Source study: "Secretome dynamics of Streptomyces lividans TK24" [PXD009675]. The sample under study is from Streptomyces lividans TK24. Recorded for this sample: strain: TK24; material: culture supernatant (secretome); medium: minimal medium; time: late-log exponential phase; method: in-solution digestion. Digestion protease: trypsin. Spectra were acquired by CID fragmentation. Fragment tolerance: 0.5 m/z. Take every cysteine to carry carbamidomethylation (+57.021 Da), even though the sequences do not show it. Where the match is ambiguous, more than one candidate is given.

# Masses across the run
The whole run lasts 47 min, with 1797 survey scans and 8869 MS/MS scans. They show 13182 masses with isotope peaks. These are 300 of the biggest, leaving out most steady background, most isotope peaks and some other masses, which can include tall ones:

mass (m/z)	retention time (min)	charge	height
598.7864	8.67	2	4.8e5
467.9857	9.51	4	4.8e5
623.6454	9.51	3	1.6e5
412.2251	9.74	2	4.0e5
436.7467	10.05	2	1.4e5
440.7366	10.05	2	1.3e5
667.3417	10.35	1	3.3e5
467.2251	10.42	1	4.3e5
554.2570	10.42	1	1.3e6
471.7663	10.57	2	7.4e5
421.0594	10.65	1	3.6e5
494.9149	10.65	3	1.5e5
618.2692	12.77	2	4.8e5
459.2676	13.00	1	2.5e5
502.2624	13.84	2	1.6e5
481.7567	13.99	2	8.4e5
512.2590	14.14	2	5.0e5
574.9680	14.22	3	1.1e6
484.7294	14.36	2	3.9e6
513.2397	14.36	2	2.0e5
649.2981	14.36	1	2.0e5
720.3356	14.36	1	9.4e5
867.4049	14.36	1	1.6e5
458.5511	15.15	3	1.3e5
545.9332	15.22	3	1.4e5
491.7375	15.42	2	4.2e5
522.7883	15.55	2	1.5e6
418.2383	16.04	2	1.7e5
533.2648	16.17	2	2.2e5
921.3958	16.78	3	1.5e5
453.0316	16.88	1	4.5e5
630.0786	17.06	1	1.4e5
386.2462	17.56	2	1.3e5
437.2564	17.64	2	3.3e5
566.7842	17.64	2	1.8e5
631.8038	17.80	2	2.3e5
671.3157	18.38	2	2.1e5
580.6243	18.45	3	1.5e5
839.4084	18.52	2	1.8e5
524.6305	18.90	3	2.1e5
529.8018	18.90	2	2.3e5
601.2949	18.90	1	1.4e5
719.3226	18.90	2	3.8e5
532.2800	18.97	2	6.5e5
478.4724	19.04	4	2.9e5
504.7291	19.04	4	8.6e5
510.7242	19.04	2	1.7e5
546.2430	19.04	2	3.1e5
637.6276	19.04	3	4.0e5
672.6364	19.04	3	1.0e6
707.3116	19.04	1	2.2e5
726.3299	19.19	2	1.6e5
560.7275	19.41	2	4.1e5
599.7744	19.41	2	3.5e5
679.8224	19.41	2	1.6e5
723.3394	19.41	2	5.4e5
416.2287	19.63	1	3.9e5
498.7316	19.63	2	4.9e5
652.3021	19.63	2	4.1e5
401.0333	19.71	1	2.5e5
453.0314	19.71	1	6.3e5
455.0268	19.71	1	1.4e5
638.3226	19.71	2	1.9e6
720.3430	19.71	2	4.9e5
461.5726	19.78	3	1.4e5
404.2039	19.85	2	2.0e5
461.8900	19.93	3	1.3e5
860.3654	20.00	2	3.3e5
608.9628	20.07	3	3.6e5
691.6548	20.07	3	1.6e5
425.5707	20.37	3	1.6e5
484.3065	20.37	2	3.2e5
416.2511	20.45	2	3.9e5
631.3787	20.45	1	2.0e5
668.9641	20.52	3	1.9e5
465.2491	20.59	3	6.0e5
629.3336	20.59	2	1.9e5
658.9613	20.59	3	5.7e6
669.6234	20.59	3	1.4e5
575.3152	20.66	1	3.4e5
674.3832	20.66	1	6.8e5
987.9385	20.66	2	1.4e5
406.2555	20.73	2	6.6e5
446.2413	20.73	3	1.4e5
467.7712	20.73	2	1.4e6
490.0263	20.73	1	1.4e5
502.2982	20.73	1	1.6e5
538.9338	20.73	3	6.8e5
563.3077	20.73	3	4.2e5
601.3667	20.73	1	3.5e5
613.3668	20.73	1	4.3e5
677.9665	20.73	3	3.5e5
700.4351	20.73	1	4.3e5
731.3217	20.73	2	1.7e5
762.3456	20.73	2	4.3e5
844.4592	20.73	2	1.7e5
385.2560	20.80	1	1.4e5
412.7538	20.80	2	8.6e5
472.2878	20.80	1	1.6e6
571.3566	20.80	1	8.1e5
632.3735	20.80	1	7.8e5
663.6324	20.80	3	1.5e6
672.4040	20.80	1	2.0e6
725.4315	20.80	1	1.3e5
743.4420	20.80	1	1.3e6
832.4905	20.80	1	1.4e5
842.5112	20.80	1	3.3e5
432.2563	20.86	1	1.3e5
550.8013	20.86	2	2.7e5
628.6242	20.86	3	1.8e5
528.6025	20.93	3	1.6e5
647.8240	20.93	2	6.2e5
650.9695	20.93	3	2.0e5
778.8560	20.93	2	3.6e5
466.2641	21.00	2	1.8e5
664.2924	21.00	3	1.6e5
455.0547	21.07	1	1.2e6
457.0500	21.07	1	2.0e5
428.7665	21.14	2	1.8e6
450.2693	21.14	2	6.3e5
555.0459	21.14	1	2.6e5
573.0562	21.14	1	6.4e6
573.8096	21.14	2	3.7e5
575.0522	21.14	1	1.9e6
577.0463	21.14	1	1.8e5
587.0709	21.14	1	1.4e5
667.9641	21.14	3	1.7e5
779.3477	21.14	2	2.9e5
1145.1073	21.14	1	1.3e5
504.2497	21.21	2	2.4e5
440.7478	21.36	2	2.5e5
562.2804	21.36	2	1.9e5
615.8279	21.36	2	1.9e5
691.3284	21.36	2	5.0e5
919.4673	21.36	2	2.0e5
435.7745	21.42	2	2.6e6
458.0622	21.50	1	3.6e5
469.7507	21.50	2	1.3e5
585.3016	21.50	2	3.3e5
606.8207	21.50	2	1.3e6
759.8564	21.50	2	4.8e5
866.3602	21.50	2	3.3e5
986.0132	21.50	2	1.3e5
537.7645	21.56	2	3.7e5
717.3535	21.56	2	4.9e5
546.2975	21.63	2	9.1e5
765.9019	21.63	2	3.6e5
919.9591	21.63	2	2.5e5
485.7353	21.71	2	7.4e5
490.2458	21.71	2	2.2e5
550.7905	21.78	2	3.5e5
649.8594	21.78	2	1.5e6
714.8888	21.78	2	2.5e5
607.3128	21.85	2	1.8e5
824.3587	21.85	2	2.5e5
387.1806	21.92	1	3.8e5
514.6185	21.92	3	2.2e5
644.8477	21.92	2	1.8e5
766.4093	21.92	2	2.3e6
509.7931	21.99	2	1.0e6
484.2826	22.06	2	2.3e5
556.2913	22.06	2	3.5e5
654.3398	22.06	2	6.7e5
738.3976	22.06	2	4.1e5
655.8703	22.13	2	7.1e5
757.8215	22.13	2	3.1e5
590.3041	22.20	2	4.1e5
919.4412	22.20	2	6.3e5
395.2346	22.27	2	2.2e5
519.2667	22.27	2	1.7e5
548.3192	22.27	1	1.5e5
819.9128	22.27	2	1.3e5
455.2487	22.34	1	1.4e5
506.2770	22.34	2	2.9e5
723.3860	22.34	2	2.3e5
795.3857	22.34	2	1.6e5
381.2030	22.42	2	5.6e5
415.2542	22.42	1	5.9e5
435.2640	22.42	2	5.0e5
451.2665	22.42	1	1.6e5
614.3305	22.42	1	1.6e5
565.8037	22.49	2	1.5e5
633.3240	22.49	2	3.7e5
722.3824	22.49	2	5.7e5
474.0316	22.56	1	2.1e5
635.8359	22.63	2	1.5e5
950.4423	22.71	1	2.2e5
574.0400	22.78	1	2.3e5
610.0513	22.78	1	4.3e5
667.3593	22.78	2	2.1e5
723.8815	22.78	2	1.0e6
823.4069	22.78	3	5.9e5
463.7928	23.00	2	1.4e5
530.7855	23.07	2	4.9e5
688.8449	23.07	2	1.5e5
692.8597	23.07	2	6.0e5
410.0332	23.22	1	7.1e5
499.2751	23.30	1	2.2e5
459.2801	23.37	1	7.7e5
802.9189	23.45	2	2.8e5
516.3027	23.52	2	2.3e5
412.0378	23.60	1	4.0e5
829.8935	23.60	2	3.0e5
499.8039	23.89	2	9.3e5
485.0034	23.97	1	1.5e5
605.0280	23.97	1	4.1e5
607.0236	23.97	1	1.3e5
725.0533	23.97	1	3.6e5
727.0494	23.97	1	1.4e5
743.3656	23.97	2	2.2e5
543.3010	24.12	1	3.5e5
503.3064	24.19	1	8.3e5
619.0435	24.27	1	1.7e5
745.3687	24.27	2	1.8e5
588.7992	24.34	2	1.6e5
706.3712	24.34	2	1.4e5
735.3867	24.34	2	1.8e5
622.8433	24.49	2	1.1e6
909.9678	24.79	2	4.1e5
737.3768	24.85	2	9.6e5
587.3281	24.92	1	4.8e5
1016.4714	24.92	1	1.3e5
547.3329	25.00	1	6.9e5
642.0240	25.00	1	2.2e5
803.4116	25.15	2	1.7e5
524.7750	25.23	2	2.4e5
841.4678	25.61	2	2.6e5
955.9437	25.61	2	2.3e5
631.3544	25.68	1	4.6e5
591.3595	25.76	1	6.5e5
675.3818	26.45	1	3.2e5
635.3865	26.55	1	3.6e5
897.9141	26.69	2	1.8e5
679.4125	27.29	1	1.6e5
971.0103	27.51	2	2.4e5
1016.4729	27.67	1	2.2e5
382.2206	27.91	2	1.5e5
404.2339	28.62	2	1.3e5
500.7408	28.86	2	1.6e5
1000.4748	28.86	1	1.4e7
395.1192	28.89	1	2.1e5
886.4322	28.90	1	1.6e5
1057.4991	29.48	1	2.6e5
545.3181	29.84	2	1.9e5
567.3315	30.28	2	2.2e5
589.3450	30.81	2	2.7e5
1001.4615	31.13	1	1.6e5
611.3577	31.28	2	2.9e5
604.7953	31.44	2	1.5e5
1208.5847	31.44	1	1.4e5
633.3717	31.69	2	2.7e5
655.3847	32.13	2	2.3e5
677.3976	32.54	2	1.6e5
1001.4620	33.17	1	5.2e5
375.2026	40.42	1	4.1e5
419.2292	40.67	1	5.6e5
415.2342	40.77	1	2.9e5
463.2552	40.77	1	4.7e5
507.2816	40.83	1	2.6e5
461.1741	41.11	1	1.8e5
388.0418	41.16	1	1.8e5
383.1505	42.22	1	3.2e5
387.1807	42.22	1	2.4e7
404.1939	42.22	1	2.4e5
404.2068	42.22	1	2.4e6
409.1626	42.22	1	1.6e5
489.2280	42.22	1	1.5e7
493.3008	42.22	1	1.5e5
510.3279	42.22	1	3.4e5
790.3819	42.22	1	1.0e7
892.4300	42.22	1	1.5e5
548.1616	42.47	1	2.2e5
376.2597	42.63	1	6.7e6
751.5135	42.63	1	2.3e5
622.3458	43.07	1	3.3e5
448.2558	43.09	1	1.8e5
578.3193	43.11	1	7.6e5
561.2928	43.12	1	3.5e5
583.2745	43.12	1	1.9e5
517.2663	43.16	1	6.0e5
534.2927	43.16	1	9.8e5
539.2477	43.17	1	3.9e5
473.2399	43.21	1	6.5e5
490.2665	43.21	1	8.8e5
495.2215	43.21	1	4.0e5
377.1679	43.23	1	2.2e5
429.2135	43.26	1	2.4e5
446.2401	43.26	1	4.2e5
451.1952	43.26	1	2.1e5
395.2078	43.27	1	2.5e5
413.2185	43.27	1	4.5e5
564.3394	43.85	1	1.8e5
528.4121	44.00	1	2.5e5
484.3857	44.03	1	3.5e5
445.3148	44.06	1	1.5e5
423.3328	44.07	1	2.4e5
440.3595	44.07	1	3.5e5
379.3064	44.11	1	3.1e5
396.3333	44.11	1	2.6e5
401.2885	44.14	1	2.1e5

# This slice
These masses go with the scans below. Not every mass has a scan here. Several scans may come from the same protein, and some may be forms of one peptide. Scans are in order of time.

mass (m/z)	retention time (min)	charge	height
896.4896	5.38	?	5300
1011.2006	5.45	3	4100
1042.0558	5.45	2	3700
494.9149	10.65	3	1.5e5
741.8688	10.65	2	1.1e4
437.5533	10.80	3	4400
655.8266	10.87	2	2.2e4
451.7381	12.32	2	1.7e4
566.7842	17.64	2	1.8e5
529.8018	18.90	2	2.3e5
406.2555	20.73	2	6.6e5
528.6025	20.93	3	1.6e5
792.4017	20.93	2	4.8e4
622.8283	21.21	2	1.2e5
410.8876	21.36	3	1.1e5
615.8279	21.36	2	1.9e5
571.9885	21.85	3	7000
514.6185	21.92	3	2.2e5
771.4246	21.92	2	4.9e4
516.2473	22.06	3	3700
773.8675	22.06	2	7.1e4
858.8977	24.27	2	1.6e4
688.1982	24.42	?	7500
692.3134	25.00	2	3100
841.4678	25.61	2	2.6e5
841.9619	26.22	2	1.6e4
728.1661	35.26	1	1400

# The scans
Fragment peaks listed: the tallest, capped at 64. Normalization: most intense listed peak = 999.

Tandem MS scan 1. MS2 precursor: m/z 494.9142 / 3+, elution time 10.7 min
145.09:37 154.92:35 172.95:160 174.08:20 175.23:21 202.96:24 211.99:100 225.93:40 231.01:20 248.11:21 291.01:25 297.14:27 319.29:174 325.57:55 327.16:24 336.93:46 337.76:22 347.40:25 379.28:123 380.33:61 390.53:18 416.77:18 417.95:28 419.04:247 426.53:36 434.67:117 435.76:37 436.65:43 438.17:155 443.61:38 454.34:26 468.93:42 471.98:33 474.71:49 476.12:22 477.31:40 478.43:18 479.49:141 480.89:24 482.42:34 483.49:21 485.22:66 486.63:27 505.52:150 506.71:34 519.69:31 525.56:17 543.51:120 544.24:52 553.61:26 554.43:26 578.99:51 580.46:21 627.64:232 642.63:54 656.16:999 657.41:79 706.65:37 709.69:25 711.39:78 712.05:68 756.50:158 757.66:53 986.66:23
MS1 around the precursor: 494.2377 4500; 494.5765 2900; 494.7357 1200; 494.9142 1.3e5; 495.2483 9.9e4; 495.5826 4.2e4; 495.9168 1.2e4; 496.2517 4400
Putative peptide: ATGPAVTEGGHASTAR
Confidence in the match: secure
From: Secreted esterase (SLIV_22430, A0ABM5R5E8)
Fragment ions:
175.23	y1
347.40	y3
419.04	y13+++
434.67	y4 or y9-H2O++
443.61	y9++
479.49	b6-H2O
505.52	y5
506.71	y5 iso1
543.51	y11++
578.99	y12++
627.64	y13++
642.63	y6
656.16	y14++
706.65	y15++
756.50	y8
757.66	y8 iso1
986.66	y10

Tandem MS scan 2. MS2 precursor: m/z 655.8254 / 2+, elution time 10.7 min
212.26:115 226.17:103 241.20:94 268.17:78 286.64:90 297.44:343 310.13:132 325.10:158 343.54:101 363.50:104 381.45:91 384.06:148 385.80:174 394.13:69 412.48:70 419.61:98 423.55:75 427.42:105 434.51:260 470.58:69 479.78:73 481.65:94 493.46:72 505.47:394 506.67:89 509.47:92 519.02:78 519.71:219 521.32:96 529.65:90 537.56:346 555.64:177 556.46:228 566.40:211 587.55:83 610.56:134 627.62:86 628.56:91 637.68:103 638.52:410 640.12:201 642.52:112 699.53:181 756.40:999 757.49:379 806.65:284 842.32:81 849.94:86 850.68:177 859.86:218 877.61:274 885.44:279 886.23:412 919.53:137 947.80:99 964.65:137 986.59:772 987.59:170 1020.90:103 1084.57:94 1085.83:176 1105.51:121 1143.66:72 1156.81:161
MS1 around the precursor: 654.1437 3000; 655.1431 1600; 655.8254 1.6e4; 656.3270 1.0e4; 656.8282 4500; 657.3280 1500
Against scan 1, this peptide measures about 172.08 Da lighter. Shared peaks include scan 1's y5, y6, y8, y10 and y13++.
Putative peptide: GPAVTEGGHASTAR
Confidence in the match: secure
From: Secreted esterase (SLIV_22430, A0ABM5R5E8)
Fragment ions:
226.17	b3
297.44	a4
434.51	y4
505.47	y5
506.67	y5 iso1
537.56	b6-H2O
555.64	b6
627.62	y13++
642.52	y6
699.53	y7
756.40	y8
757.49	y8 iso1
806.65	b9
877.61	b10
885.44	y9
964.65	b11
986.59	y10
987.59	y10 iso1
1085.83	y11
1156.81	y12

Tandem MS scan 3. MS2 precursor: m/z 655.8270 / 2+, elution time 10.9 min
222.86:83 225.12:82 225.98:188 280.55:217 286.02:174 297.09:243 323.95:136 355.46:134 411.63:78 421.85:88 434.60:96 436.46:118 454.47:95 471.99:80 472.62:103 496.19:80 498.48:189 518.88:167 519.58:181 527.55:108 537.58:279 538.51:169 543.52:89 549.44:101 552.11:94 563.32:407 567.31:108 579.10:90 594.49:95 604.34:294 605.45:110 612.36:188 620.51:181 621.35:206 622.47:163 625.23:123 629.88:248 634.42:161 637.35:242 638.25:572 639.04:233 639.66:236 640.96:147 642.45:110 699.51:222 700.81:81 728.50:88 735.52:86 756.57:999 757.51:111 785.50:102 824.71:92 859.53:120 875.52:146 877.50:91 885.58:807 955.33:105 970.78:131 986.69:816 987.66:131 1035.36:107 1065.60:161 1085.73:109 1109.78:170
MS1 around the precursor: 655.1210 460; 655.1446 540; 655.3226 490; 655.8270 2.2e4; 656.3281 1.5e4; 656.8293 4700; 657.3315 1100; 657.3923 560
The same precursor as scan 2 and at about the same time. Recurring here: that scan's b10, y6, y7, y8, y9, y10 and y11.
Putative peptide: GPAVTEGGHASTAR
Confidence in the match: secure
From: Secreted esterase (SLIV_22430, A0ABM5R5E8)
Fragment ions:
543.52	y11++
579.10	y12++
594.49	b7-H2O
612.36	b7
642.45	y6
699.51	y7
756.57	y8
757.51	y8 iso1
859.53	b10-H2O
877.50	b10
885.58	y9
986.69	y10
987.66	y10 iso1
1065.60	b12
1085.73	y11

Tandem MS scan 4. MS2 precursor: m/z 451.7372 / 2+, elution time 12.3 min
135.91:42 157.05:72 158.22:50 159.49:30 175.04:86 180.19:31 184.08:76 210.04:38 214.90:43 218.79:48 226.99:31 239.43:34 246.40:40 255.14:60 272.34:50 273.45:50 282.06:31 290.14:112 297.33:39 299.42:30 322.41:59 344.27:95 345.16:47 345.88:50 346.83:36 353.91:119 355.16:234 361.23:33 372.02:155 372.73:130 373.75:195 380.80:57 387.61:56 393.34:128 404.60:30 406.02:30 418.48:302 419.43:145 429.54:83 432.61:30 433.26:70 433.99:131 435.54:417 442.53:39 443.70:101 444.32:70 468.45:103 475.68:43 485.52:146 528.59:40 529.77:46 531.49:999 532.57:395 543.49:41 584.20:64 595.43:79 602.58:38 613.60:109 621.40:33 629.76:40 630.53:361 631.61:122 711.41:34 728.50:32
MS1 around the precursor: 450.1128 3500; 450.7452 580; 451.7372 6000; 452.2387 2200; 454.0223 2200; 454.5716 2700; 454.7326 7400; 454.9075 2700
Putative peptide: GGSAVLQDR
Confidence in the match: secure
From: Secreted esterase (SLIV_22430, A0ABM5R5E8)
Fragment ions:
175.04	y1
272.34	y2-H2O
290.14	y2
418.48	y3
485.52	b6
531.49	y4
532.57	y4 iso1
595.43	b7-H2O
613.60	b7
630.53	y5
631.61	y5 iso1
711.41	b8-NH3
728.50	b8

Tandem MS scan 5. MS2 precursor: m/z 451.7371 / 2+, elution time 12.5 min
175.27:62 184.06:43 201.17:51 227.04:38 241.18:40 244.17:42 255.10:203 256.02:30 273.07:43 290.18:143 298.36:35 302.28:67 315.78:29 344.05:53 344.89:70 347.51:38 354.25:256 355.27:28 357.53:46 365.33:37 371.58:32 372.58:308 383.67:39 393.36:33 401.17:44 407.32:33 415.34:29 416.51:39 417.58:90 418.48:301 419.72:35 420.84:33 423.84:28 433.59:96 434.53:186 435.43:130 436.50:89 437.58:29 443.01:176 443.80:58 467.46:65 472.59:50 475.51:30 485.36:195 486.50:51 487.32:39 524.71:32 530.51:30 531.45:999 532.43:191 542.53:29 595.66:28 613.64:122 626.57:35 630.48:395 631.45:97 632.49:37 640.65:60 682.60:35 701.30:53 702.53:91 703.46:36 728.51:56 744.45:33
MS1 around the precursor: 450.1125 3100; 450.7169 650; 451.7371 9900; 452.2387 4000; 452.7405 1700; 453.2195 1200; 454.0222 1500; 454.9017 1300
The same precursor as scan 4 and at about the same time. Recurring here: that scan's b6, b7, b8, y1, y2, y3, y4 and y5.
Putative peptide: GGSAVLQDR
Confidence in the match: secure
From: Secreted esterase (SLIV_22430, A0ABM5R5E8)
Fragment ions:
175.27	y1
255.10	b4-H2O
290.18	y2
354.25	b5-H2O
355.27	b5-H2O iso1
372.58	b5
418.48	y3
443.01	p-H2O++
467.46	b6-H2O
485.36	b6
486.50	b6 iso1
531.45	y4
532.43	y4 iso1
613.64	b7
630.48	y5
631.45	y5 iso1
728.51	b8

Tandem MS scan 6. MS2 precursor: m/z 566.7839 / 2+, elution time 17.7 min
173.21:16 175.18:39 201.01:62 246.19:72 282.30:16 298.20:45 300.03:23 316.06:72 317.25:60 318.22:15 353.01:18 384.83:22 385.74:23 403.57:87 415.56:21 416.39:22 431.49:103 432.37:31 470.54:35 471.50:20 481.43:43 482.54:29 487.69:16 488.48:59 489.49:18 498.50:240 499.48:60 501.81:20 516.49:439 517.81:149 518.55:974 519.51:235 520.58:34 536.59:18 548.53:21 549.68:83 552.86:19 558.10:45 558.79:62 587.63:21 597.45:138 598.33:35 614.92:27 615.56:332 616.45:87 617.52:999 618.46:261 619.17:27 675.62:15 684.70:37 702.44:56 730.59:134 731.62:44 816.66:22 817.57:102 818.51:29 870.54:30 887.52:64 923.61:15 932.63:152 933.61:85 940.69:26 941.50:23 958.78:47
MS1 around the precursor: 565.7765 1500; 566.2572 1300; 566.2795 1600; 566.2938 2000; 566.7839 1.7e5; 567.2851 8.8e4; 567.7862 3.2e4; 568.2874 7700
Putative peptide: AEDSLVSNAAR
Confidence in the match: secure
From: Secreted esterase (SLIV_22430, A0ABM5R5E8)
Fragment ions:
175.18	y1
246.19	y2
298.20	b3-H2O
403.57	b4
431.49	y4
432.37	y4 iso1
498.50	b5-H2O
499.48	b5-H2O iso1
516.49	b5
518.55	y5
519.51	y5 iso1
597.45	b6-H2O
598.33	b6-H2O iso1
615.56	b6
616.45	b6 iso1
617.52	y6
618.46	y6 iso1
702.44	b7
730.59	y7
731.62	y7 iso1
816.66	b8
817.57	y8
818.51	y8 iso1
870.54	b9-NH3
887.52	b9
932.63	y9
933.61	y9 iso1
940.69	b10-H2O
958.78	b10

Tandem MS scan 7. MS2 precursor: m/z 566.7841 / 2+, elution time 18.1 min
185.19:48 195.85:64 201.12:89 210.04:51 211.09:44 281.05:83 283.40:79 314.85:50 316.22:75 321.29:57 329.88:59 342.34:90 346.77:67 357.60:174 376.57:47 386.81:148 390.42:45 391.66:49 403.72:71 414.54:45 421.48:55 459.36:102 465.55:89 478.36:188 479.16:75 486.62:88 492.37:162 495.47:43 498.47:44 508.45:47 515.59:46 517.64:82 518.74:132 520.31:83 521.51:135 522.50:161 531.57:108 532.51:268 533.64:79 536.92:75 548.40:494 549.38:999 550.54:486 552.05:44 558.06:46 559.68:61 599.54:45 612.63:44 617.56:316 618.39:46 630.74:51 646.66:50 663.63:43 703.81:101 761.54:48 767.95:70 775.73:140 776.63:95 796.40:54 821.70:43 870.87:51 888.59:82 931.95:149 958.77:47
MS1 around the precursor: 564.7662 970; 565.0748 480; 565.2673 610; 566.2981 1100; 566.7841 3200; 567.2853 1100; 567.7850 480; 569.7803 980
Putative peptide: AEDSLVSNAAR
Confidence in the match: probable
From: Secreted esterase (SLIV_22430, A0ABM5R5E8)
Fragment ions:
201.12	b2
316.22	b3
498.47	b5-H2O
522.50	y10-H2O++
531.57	y10++
599.54	y6-H2O
617.56	y6
618.39	y6 iso1
958.77	b10

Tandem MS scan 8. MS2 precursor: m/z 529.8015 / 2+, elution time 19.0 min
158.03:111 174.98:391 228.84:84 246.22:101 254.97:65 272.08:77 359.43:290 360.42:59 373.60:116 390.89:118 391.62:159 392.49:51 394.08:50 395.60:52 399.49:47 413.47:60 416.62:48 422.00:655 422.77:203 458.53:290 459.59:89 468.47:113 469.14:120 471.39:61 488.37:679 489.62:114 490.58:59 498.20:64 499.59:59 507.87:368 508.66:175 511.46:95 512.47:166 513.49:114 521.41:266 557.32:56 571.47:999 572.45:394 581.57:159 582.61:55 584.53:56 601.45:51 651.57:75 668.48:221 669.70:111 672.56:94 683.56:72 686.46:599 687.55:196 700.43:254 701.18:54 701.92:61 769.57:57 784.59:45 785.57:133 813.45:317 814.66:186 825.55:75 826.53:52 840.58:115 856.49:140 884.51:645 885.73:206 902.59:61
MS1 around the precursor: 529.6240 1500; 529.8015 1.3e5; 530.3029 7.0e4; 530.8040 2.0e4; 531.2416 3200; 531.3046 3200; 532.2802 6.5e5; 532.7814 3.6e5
Putative peptide: TDRDLVLAR
Confidence in the match: secure
From: Secreted esterase (SLIV_22430, A0ABM5R5E8)
Fragment ions:
174.98	y1
246.22	y2
359.43	y3
360.42	y3 iso1
422.00	y7++
458.53	y4
459.59	y4 iso1
471.39	b4-NH3
488.37	b4
571.47	y5
572.45	y5 iso1
601.45	b5
668.48	y6-H2O
686.46	y6
687.55	y6 iso1
700.43	b6
813.45	b7
825.55	y7-NH3
884.51	b8

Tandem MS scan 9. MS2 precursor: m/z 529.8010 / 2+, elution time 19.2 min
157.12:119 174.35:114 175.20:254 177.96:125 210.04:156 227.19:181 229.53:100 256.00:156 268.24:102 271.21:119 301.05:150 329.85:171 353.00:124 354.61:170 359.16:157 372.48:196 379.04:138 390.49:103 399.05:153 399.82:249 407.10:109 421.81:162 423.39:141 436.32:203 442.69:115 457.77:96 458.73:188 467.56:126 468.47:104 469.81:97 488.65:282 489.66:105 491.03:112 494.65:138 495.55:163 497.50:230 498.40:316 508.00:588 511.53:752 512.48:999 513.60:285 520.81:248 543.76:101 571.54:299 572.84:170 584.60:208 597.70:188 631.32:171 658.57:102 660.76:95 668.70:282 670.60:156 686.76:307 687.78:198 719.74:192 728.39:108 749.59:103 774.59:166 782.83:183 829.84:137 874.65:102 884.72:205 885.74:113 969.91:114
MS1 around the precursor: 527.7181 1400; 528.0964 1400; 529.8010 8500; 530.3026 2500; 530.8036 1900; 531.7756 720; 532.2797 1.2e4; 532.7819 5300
Same precursor as scan 8 and at about the same time. Recurring here: scan 8's b4, b8, y1, y4, y5 and y6.
Putative peptide: TDRDLVLAR
Confidence in the match: secure
From: Secreted esterase (SLIV_22430, A0ABM5R5E8)
Fragment ions:
175.20	y1
458.73	y4
488.65	b4
489.66	b4 iso1
571.54	y5
584.60	b5-NH3
686.76	y6
884.72	b8
885.74	b8 iso1

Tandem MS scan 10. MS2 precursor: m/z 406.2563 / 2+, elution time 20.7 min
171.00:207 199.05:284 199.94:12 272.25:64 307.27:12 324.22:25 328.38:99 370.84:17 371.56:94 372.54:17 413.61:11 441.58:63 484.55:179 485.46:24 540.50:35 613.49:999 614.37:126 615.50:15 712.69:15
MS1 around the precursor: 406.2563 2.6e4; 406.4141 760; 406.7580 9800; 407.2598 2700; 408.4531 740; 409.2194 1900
Putative peptide: VVELVPR
Confidence in the match: favoured
Alternative assignments: VVEIVPR - outside chance
The I/L forms fit the peaks equally well.
From: Secreted esterase (SLIV_22430, A0ABM5R5E8)
Fragment ions (best match):
199.05	b2
272.25	y2
328.38	b3
371.56	y3
372.54	y3 iso1
441.58	b4
484.55	y4
485.46	y4 iso1
540.50	b5
613.49	y5
614.37	y5 iso1

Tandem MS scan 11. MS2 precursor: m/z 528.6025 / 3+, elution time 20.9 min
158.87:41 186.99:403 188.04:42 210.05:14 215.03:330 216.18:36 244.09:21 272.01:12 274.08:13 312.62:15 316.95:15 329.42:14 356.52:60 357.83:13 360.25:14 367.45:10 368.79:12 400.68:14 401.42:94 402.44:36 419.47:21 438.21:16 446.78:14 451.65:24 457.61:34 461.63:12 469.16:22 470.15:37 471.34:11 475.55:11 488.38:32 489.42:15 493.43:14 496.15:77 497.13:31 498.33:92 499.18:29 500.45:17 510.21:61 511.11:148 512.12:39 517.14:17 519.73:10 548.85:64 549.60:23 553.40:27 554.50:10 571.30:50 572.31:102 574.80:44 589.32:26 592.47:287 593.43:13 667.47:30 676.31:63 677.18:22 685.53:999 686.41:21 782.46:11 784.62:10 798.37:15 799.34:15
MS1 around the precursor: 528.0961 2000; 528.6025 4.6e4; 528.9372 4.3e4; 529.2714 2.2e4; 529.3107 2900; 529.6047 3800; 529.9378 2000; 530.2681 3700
Putative peptide: TLWSTGTAGHPGATAR
Confidence in the match: secure
From: Secreted esterase (SLIV_22430, A0ABM5R5E8)
Fragment ions:
186.99	a2
215.03	b2
419.47	y9++
488.38	b4
498.33	y11++
548.85	y12++
571.30	b5-H2O
572.31	y6
589.32	b5
592.47	y13++
685.53	y14++

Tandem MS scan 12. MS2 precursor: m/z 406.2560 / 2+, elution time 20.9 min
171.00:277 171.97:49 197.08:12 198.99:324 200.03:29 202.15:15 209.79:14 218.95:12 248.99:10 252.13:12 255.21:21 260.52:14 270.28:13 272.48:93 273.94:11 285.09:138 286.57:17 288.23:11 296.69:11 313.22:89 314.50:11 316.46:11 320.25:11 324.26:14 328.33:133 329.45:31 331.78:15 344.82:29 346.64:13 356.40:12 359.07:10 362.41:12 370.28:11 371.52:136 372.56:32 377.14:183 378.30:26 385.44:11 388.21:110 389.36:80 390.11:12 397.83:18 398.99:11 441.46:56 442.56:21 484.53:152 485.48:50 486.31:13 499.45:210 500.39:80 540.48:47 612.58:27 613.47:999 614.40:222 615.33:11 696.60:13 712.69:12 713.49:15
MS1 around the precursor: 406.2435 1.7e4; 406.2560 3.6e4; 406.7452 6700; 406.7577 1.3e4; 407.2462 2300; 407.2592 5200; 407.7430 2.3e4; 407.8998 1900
Putative peptide: VVELVPR
Confidence in the match: favoured
Alternative assignments: VVEIVPR - outside chance
The I/L forms fit the peaks equally well.
From: Secreted esterase (SLIV_22430, A0ABM5R5E8)
Fragment ions (best match):
198.99	b2
255.21	y2-NH3
272.48	y2
328.33	b3
371.52	y3
372.56	y3 iso1
441.46	b4
442.56	b4 iso1
484.53	y4
485.48	y4 iso1
540.48	b5
613.47	y5
614.40	y5 iso1

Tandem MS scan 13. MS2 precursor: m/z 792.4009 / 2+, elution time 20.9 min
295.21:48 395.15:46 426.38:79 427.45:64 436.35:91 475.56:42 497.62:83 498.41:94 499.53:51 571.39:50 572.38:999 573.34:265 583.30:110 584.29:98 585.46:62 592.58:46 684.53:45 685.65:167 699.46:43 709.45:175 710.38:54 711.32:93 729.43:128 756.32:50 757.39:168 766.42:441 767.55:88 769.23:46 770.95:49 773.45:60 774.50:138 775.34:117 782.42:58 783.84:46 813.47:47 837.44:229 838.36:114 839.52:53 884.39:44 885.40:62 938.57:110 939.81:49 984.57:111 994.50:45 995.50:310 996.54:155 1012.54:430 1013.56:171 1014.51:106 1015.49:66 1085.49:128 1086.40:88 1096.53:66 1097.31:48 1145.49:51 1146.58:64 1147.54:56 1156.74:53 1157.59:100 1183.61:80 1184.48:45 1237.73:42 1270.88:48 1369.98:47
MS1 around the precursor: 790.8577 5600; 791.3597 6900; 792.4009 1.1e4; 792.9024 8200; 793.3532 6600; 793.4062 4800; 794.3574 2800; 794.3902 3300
The same neutral mass as scan 11, in a different charge state and at about the same time. Shared peaks include that scan's y6, y11++, y13++ and y14++.
Putative peptide: TLWSTGTAGHPGATAR
Confidence in the match: secure
From: Secreted esterase (SLIV_22430, A0ABM5R5E8)
Fragment ions:
498.41	y11++
571.39	b5-H2O
572.38	y6
573.34	y6 iso1
583.30	y13-H2O++
592.58	y13++
685.65	y14++
709.45	y7
710.38	y7 iso1
729.43	b7-H2O
766.42	y8
767.55	y8 iso1
837.44	y9
838.36	y9 iso1
938.57	y10
984.57	a10
994.50	b10-H2O
995.50	y11
996.54	y11 iso1
1012.54	b10
1013.56	b10 iso1
1096.53	y12
1183.61	y13
1184.48	y13 iso1
1237.73	b13

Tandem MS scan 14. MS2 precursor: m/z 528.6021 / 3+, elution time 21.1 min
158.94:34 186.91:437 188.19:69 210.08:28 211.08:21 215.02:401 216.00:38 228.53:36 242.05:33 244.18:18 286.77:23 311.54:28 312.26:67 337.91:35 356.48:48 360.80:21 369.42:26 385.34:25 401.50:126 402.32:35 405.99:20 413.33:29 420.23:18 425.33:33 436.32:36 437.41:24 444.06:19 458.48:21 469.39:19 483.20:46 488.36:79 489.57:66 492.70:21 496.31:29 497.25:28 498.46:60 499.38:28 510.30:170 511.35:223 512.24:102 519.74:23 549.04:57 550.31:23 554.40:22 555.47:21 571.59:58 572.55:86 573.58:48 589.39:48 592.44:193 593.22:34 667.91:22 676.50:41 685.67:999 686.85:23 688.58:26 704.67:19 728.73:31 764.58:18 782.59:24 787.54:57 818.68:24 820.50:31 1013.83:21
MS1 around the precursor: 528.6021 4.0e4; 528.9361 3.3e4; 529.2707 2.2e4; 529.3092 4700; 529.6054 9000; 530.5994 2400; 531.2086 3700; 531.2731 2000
The same precursor as scan 11 and at about the same time. The peaks in common include that scan's b2, b4, b5, y6, y12++, y13++ and y14++.
Putative peptide: TLWSTGTAGHPGATAR
Confidence in the match: secure
From: Secreted esterase (SLIV_22430, A0ABM5R5E8)
Fragment ions:
215.02	b2
488.36	b4
549.04	y12++
554.40	y6-H2O
572.55	y6
589.39	b5
592.44	y13++
685.67	y14++
818.68	b8

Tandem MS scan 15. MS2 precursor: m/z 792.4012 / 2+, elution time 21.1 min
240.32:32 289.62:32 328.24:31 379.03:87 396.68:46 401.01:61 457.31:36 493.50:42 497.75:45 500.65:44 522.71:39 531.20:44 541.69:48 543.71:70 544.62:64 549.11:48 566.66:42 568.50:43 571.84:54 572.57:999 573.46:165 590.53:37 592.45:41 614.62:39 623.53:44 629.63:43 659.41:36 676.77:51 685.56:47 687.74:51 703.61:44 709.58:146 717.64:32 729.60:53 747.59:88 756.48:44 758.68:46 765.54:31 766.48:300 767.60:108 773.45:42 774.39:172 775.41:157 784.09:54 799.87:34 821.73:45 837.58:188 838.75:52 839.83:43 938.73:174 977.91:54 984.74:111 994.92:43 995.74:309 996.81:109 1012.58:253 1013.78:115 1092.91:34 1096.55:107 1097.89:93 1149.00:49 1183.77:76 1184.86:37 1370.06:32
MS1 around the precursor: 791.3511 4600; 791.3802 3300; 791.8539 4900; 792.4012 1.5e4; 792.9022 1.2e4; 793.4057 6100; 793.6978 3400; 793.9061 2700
The same precursor as scan 13 and at about the same time. The peaks in common include scan 13's y8, y9, y10, y11, y12, y13, y13++ and y14++.
Putative peptide: TLWSTGTAGHPGATAR
Confidence in the match: secure
From: Secreted esterase (SLIV_22430, A0ABM5R5E8)
Fragment ions:
457.31	y5-H2O
549.11	y12++
572.57	y6
573.46	y6 iso1
592.45	y13++
685.56	y14++
709.58	y7
729.60	b7-H2O
747.59	b7
766.48	y8
767.60	y8 iso1
837.58	y9
838.75	y9 iso1
938.73	y10
984.74	a10
995.74	y11
996.81	y11 iso1
1012.58	b10
1013.78	b10 iso1
1096.55	y12
1183.77	y13
1184.86	y13 iso1

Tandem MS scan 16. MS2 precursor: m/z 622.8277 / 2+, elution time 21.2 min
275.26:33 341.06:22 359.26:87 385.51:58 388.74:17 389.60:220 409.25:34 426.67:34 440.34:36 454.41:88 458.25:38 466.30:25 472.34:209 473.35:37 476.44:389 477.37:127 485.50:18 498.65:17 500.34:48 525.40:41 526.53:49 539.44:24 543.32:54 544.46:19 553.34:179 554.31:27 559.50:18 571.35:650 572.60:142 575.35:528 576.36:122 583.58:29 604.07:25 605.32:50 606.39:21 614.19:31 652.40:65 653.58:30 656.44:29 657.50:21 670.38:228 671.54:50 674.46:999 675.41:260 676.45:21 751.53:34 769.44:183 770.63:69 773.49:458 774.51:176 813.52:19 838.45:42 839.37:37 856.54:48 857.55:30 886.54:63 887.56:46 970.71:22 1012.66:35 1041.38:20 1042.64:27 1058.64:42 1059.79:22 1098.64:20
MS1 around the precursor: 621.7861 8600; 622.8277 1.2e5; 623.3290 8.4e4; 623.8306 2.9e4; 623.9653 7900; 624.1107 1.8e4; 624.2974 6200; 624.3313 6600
Putative peptide: ADGDLVVVSNAGK
Confidence in the match: secure
From: Secreted esterase (SLIV_22430, A0ABM5R5E8)
Fragment ions:
275.26	y3
359.26	b4
454.41	b5-H2O
458.25	y5-H2O
472.34	b5
473.35	b5 iso1
476.44	y5
477.37	y5 iso1
543.32	a6
553.34	b6-H2O
554.31	b6-H2O iso1
571.35	b6
575.35	y6
576.36	y6 iso1
652.40	b7-H2O
653.58	b7-H2O iso1
656.44	y7-H2O
670.38	b7
671.54	b7 iso1
674.46	y7
675.41	y7 iso1
751.53	b8-H2O
769.44	b8
770.63	b8 iso1
773.49	y8
774.51	y8 iso1
838.45	b9-H2O
856.54	b9
857.55	b9 iso1
886.54	y9
887.56	y9 iso1
1058.64	y11
1059.79	y11 iso1
1098.64	b12

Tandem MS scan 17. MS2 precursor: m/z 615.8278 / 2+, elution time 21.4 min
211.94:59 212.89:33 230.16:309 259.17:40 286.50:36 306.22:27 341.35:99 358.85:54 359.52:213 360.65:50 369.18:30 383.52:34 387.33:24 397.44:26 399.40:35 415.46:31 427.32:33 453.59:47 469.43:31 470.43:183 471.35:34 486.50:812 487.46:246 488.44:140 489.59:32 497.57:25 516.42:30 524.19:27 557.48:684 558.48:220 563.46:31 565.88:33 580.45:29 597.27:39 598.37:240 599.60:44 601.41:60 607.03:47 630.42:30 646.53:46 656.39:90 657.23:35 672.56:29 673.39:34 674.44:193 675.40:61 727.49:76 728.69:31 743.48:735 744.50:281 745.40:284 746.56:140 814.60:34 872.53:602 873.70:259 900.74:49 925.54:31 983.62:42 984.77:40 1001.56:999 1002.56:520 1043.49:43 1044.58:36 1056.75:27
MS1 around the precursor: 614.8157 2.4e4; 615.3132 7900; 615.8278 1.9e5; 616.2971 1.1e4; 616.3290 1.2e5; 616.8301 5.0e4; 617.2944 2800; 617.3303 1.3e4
Putative peptide: TKEEWAPLTR
Confidence in the match: secure
From: Secreted esterase (SLIV_22430, A0ABM5R5E8)
Fragment ions:
230.16	b2
259.17	y2-NH3
341.35	b3-H2O
359.52	b3
360.65	b3 iso1
470.43	b4-H2O
486.50	y4
487.46	y4 iso1
557.48	y5
558.48	y5 iso1
656.39	b5-H2O
674.44	b5
675.40	b5 iso1
727.49	b6-H2O
728.69	b6-H2O iso1
743.48	y6
744.50	y6 iso1
745.40	b6
746.56	b6 iso1
872.53	y7
873.70	y7 iso1
983.62	y8-H2O
1001.56	y8
1002.56	y8 iso1
1056.75	b9

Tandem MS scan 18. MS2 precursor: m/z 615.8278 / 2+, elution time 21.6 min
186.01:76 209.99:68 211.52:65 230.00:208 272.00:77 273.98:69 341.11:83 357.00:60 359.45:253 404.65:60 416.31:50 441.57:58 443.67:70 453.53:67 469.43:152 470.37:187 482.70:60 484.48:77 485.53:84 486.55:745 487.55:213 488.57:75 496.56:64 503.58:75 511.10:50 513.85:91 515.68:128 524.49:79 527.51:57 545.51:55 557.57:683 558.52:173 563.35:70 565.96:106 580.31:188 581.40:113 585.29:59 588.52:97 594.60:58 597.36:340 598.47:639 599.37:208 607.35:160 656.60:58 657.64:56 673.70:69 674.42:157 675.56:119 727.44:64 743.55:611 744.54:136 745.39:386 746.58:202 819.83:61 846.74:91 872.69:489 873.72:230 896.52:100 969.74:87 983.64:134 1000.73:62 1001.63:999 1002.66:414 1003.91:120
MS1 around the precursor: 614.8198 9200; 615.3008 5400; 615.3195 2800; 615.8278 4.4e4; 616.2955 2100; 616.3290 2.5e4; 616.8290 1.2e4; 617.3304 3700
The same precursor as scan 17 and at about the same time. Shared peaks include that scan's b3, b5, b6, y4, y5, y6, y7 and y8.
Putative peptide: TKEEWAPLTR
Confidence in the match: secure
From: Secreted esterase (SLIV_22430, A0ABM5R5E8)
Fragment ions:
341.11	b3-H2O
359.45	b3
470.37	b4-H2O
486.55	y4
487.55	y4 iso1
557.57	y5
558.52	y5 iso1
656.60	b5-H2O
674.42	b5
727.44	b6-H2O
743.55	y6
744.54	y6 iso1
745.39	b6
746.58	b6 iso1
872.69	y7
873.72	y7 iso1
983.64	y8-H2O
1001.63	y8
1002.66	y8 iso1

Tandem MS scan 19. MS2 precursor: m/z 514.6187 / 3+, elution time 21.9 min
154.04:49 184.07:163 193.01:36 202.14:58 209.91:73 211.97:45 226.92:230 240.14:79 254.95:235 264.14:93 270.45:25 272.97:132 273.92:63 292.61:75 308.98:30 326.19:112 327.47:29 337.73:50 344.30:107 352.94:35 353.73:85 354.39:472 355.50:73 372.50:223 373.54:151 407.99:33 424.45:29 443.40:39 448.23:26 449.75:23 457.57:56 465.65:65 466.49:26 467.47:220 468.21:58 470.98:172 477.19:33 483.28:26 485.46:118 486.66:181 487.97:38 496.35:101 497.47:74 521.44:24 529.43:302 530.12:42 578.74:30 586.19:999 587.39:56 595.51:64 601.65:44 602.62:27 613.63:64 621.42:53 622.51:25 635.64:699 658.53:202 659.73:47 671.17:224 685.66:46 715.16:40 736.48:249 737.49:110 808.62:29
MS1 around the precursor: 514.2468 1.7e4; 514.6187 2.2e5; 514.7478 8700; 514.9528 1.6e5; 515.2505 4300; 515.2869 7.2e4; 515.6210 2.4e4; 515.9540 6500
Relative to scan 5, the neutral mass is about 639.37 Da heavier. The peaks in common include that scan's b5, b6 and b7.
Putative peptide: GGSAVLQDRGDLVVR
Confidence in the match: secure
From: Secreted esterase (SLIV_22430, A0ABM5R5E8)
Fragment ions:
202.14	b3
344.30	a5
354.39	b5-H2O
372.50	b5
407.99	y7++
465.65	y8++
467.47	b6-H2O
485.46	b6
486.66	y4
586.19	y10++
601.65	y5
613.63	b7
635.64	y11++
658.53	y6
671.17	y12++

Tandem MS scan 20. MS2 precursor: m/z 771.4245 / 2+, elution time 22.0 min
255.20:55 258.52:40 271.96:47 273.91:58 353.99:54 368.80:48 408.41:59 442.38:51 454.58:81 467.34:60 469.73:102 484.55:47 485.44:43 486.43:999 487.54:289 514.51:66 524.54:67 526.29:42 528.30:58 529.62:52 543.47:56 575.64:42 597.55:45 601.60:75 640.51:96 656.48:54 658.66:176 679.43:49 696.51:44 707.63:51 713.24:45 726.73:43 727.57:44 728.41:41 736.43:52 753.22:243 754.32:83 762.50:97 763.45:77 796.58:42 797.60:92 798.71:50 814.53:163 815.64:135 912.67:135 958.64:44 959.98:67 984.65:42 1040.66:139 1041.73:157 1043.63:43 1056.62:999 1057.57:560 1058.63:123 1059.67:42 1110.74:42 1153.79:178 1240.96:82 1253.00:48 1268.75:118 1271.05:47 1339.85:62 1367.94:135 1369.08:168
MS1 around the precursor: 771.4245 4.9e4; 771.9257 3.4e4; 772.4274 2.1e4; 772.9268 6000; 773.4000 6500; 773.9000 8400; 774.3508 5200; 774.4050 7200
The same neutral mass as scan 19, at another charge and at about the same time. Recurring here: that scan's y4, y5 and y6.
Putative peptide: GGSAVLQDRGDLVVR
Confidence in the match: secure
From: Secreted esterase (SLIV_22430, A0ABM5R5E8)
Fragment ions:
255.20	b4-H2O
467.34	b6-H2O
486.43	y4
487.54	y4 iso1
601.60	y5
640.51	y6-H2O
658.66	y6
762.50	p-H2O++
796.58	y7-H2O
797.60	y7-NH3
798.71	y7-NH3 iso1
814.53	y7
912.67	y8-NH3
1040.66	y9-NH3
1056.62	b11
1153.79	y10-NH3
1268.75	b13
1339.85	a14
1367.94	b14

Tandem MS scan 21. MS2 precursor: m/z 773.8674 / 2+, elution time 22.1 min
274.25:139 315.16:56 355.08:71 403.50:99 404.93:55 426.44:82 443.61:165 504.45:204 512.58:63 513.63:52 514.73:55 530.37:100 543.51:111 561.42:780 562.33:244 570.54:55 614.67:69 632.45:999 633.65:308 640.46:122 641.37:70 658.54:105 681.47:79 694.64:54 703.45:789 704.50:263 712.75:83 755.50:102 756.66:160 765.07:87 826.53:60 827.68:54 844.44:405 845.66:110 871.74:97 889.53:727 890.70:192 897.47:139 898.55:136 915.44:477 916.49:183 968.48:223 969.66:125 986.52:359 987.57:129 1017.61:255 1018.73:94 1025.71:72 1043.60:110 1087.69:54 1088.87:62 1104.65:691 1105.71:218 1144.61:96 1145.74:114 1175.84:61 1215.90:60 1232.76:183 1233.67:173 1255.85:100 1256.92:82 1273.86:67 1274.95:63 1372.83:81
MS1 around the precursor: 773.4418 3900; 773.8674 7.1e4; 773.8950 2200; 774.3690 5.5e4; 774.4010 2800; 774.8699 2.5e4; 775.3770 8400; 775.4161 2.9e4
Putative peptide: DAQGASQWAAGTEVR
Confidence in the match: secure
From: Secreted esterase (SLIV_22430, A0ABM5R5E8)
Fragment ions:
274.25	y2
315.16	b3
355.08	b4-NH3
403.50	y3
504.45	y4
530.37	b6
561.42	y5
562.33	y5 iso1
632.45	y6
633.65	y6 iso1
640.46	b7-H2O
703.45	y7
704.50	y7 iso1
765.07	p-H2O++
826.53	b8-H2O
844.44	b8
889.53	y8
890.70	y8 iso1
897.47	b9-H2O
915.44	b9
916.49	b9 iso1
968.48	b10-H2O
969.66	b10-H2O iso1
986.52	b10
987.57	b10 iso1
1017.61	y9
1018.73	y9 iso1
1043.60	b11
1087.69	y10-NH3
1104.65	y10
1105.71	y10 iso1
1144.61	b12
1175.84	y11
1232.76	y12
1233.67	y12 iso1
1372.83	b14

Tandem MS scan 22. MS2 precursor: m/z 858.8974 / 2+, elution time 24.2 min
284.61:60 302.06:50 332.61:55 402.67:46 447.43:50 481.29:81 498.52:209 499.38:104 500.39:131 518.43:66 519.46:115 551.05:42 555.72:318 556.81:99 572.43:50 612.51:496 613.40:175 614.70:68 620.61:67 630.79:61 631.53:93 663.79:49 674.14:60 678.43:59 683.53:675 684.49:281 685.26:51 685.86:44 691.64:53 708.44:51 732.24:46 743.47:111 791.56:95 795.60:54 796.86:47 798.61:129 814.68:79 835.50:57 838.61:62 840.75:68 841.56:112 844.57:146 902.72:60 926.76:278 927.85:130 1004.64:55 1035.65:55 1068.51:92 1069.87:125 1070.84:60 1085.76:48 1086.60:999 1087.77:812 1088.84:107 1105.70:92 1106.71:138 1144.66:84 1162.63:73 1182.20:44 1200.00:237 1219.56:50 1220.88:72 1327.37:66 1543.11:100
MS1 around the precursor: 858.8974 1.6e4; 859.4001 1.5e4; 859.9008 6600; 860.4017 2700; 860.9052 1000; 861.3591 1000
Putative peptide: TDDDAICAGDAGGPLLR
Confidence in the match: secure
From: Secreted esterase (SLIV_22430, A0ABM5R5E8)
Fragment ions:
447.43	b4
498.52	y4
500.39	b5-H2O
518.43	b5
555.72	y5
556.81	y5 iso1
612.51	y6
631.53	b6
683.53	y7
684.49	y7 iso1
791.56	b7
798.61	y8
838.61	y9-NH3
844.57	b8-H2O
926.76	y10
927.85	y10 iso1
1069.87	y11-NH3
1070.84	y11-NH3 iso1
1086.60	y11
1087.77	y11 iso1
1105.70	b11
1144.66	b12-H2O
1162.63	b12
1200.00	y12
1219.56	b13
1543.11	b16

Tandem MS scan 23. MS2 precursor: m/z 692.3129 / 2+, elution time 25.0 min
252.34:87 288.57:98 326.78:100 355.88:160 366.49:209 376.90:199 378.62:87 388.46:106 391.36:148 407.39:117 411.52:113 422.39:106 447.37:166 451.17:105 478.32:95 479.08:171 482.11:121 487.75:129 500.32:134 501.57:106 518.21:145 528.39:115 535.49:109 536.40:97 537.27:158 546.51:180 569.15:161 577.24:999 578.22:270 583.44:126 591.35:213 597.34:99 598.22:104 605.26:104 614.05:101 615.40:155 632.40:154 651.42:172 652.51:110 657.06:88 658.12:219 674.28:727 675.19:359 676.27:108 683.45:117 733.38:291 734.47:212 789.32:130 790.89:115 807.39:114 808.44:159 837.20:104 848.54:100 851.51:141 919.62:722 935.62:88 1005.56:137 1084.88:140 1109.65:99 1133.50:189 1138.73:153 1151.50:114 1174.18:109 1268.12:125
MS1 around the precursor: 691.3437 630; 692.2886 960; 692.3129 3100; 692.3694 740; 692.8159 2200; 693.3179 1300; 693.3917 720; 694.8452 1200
Putative peptide: SYDVADGVWDTR
Confidence in the match: secure
From: Secreted esterase (SLIV_22430, A0ABM5R5E8)
Fragment ions:
391.36	y3
447.37	b4-H2O
518.21	b5-H2O
577.24	y4
578.22	y4 iso1
651.42	b6
683.45	p-H2O++
733.38	y6
807.39	b8
848.54	y7
919.62	y8
1133.50	y10

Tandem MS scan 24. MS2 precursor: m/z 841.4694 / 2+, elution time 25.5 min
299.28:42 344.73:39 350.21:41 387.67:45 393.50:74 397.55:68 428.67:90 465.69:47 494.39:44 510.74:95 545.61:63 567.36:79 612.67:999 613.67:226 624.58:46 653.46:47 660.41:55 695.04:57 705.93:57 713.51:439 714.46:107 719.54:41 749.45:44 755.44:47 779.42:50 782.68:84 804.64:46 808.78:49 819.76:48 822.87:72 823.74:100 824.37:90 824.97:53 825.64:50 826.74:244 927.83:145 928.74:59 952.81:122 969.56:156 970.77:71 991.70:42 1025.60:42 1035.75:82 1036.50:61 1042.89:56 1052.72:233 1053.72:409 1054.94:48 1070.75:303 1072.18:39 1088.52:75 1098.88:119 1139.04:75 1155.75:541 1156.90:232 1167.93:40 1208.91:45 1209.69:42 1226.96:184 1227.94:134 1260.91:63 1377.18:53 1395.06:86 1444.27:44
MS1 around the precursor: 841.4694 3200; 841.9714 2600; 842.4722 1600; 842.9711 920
Putative peptide: LDNIAGGNTLTPGAVLR
Confidence in the match: secure
From: Secreted esterase (SLIV_22430, A0ABM5R5E8)
Fragment ions:
387.67	y3
567.36	b6-NH3
612.67	y6
613.67	y6 iso1
624.58	b7-NH3
713.51	y7
714.46	y7 iso1
755.44	b8
808.78	y8-H2O
826.74	y8
927.83	y9
928.74	y9 iso1
952.81	b10-NH3
969.56	b10
1052.72	b11-H2O
1053.72	b11-NH3
1070.75	b11
1098.88	y11
1155.75	y12
1156.90	y12 iso1
1167.93	b12
1208.91	y13-H2O
1226.96	y13
1227.94	y13 iso1
1395.06	b15

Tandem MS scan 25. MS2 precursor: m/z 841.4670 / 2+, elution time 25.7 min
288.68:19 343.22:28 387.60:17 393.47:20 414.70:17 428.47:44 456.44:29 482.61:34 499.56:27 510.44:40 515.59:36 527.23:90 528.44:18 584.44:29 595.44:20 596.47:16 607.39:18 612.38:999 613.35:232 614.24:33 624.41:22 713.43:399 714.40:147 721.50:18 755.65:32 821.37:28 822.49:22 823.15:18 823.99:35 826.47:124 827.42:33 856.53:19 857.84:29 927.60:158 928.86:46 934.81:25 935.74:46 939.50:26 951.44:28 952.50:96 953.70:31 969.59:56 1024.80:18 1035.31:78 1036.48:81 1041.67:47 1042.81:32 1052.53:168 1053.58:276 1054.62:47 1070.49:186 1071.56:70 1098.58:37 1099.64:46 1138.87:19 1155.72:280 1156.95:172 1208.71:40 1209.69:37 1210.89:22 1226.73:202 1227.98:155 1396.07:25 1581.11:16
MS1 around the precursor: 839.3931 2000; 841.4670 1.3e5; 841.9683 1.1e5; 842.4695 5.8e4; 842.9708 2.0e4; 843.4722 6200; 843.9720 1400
Same precursor as scan 24 and at about the same time. The peaks in common include that scan's b11, y6, y7, y8, y9, y11, y12 and y13.
Putative peptide: LDNIAGGNTLTPGAVLR
Confidence in the match: secure
From: Secreted esterase (SLIV_22430, A0ABM5R5E8)
Fragment ions:
343.22	b3
527.23	b5
584.44	b6
612.38	y6
624.41	b7-NH3
713.43	y7
714.40	y7 iso1
826.47	y8
827.42	y8 iso1
856.53	b9
927.60	y9
951.44	b10-H2O
952.50	b10-NH3
969.59	b10
1041.67	y10
1042.81	y10 iso1
1052.53	b11-H2O
1053.58	b11-NH3
1054.62	b11-NH3 iso1
1070.49	b11
1071.56	b11 iso1
1098.58	y11
1155.72	y12
1208.71	y13-H2O
1226.73	y13

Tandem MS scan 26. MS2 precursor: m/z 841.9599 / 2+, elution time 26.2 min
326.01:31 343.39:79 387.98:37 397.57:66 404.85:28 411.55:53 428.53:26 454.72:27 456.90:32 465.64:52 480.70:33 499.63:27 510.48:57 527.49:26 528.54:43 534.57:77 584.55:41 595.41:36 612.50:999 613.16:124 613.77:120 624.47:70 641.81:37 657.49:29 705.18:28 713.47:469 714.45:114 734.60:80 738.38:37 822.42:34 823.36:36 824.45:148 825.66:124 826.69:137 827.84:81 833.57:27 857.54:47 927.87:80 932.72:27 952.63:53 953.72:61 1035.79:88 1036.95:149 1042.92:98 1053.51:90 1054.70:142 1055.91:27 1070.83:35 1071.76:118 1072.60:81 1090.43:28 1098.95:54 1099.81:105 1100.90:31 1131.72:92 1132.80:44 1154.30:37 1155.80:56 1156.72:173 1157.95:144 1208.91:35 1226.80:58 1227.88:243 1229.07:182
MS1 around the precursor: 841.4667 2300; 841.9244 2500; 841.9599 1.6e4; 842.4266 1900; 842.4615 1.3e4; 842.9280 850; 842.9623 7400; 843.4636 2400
Relative to scan 24, the neutral mass is about 0.98 Da heavier. Shared peaks include that scan's y6, y7, y8 and y9.
Putative peptide: LDNIAGGN[+0.9840]TLTPGAVLR
Confidence in the match: probable
Alternative assignments: LDN[+0.9840]IAGGNTLTPGAVLR - outside chance
Localization is not certain.
From: Secreted esterase (SLIV_22430, A0ABM5R5E8)
Fragment ions (best match):
343.39	b3
428.53	a4
510.48	b5-NH3
527.49	b5
584.55	b6
612.50	y6
624.47	b7-NH3
713.47	y7
714.45	y7 iso1
738.38	b8-H2O
826.69	y8
827.84	y8 iso1
857.54	b9
927.87	y9
952.63	b10-H2O
953.72	b10-NH3
1042.92	y10
1053.51	b11-H2O
1054.70	b11-NH3
1071.76	b11
1072.60	b11 iso1
1099.81	y11
1100.90	y11 iso1
1156.72	y12
1208.91	b13-NH3
1227.88	y13
1229.07	y13 iso1

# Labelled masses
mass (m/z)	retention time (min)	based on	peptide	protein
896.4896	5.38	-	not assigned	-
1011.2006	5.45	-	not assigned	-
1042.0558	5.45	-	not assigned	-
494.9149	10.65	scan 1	ATGPAVTEGGHASTAR	Secreted esterase (A0ABM5R5E8)
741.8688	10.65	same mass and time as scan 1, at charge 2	ATGPAVTEGGHASTAR	Secreted esterase (A0ABM5R5E8)
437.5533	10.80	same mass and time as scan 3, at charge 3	GPAVTEGGHASTAR	Secreted esterase (A0ABM5R5E8)
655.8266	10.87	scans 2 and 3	GPAVTEGGHASTAR	Secreted esterase (A0ABM5R5E8)
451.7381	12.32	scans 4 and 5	GGSAVLQDR	Secreted esterase (A0ABM5R5E8)
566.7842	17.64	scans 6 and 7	AEDSLVSNAAR	Secreted esterase (A0ABM5R5E8)
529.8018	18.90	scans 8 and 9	TDRDLVLAR	Secreted esterase (A0ABM5R5E8)
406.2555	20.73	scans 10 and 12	VVELVPR (I or L uncertain)	Secreted esterase (A0ABM5R5E8)
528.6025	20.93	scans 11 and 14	TLWSTGTAGHPGATAR	Secreted esterase (A0ABM5R5E8)
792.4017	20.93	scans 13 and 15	TLWSTGTAGHPGATAR	Secreted esterase (A0ABM5R5E8)
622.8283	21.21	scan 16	ADGDLVVVSNAGK	Secreted esterase (A0ABM5R5E8)
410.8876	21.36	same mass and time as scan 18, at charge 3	TKEEWAPLTR	Secreted esterase (A0ABM5R5E8)
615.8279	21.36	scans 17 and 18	TKEEWAPLTR	Secreted esterase (A0ABM5R5E8)
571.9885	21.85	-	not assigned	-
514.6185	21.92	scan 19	GGSAVLQDRGDLVVR	Secreted esterase (A0ABM5R5E8)
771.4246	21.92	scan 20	GGSAVLQDRGDLVVR	Secreted esterase (A0ABM5R5E8)
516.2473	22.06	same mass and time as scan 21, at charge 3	DAQGASQWAAGTEVR	Secreted esterase (A0ABM5R5E8)
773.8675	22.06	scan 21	DAQGASQWAAGTEVR	Secreted esterase (A0ABM5R5E8)
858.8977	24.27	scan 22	TDDDAICAGDAGGPLLR	Secreted esterase (A0ABM5R5E8)
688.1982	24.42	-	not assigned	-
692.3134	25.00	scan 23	SYDVADGVWDTR	Secreted esterase (A0ABM5R5E8)
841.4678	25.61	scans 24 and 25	LDNIAGGNTLTPGAVLR	Secreted esterase (A0ABM5R5E8)
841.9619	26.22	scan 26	LDNIAGGN[+0.9840]TLTPGAVLR (site uncertain)	Secreted esterase (A0ABM5R5E8)
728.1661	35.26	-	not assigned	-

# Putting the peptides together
- Scans 1, 2, 3, 4, 5, 6, 7, 8, 9, 10, 11, 12, 13, 14, 15, 16, 17, 18, 19, 20, 21, 22, 23, 24, 25 and 26: 14 peptides of Secreted esterase (SLIV_22430, A0ABM5R5E8). These scans cover residues 32-47, 106-121, 153-162, 183-199, 236-263, 268-296, 323-352 and 393-404 of its 706 residues.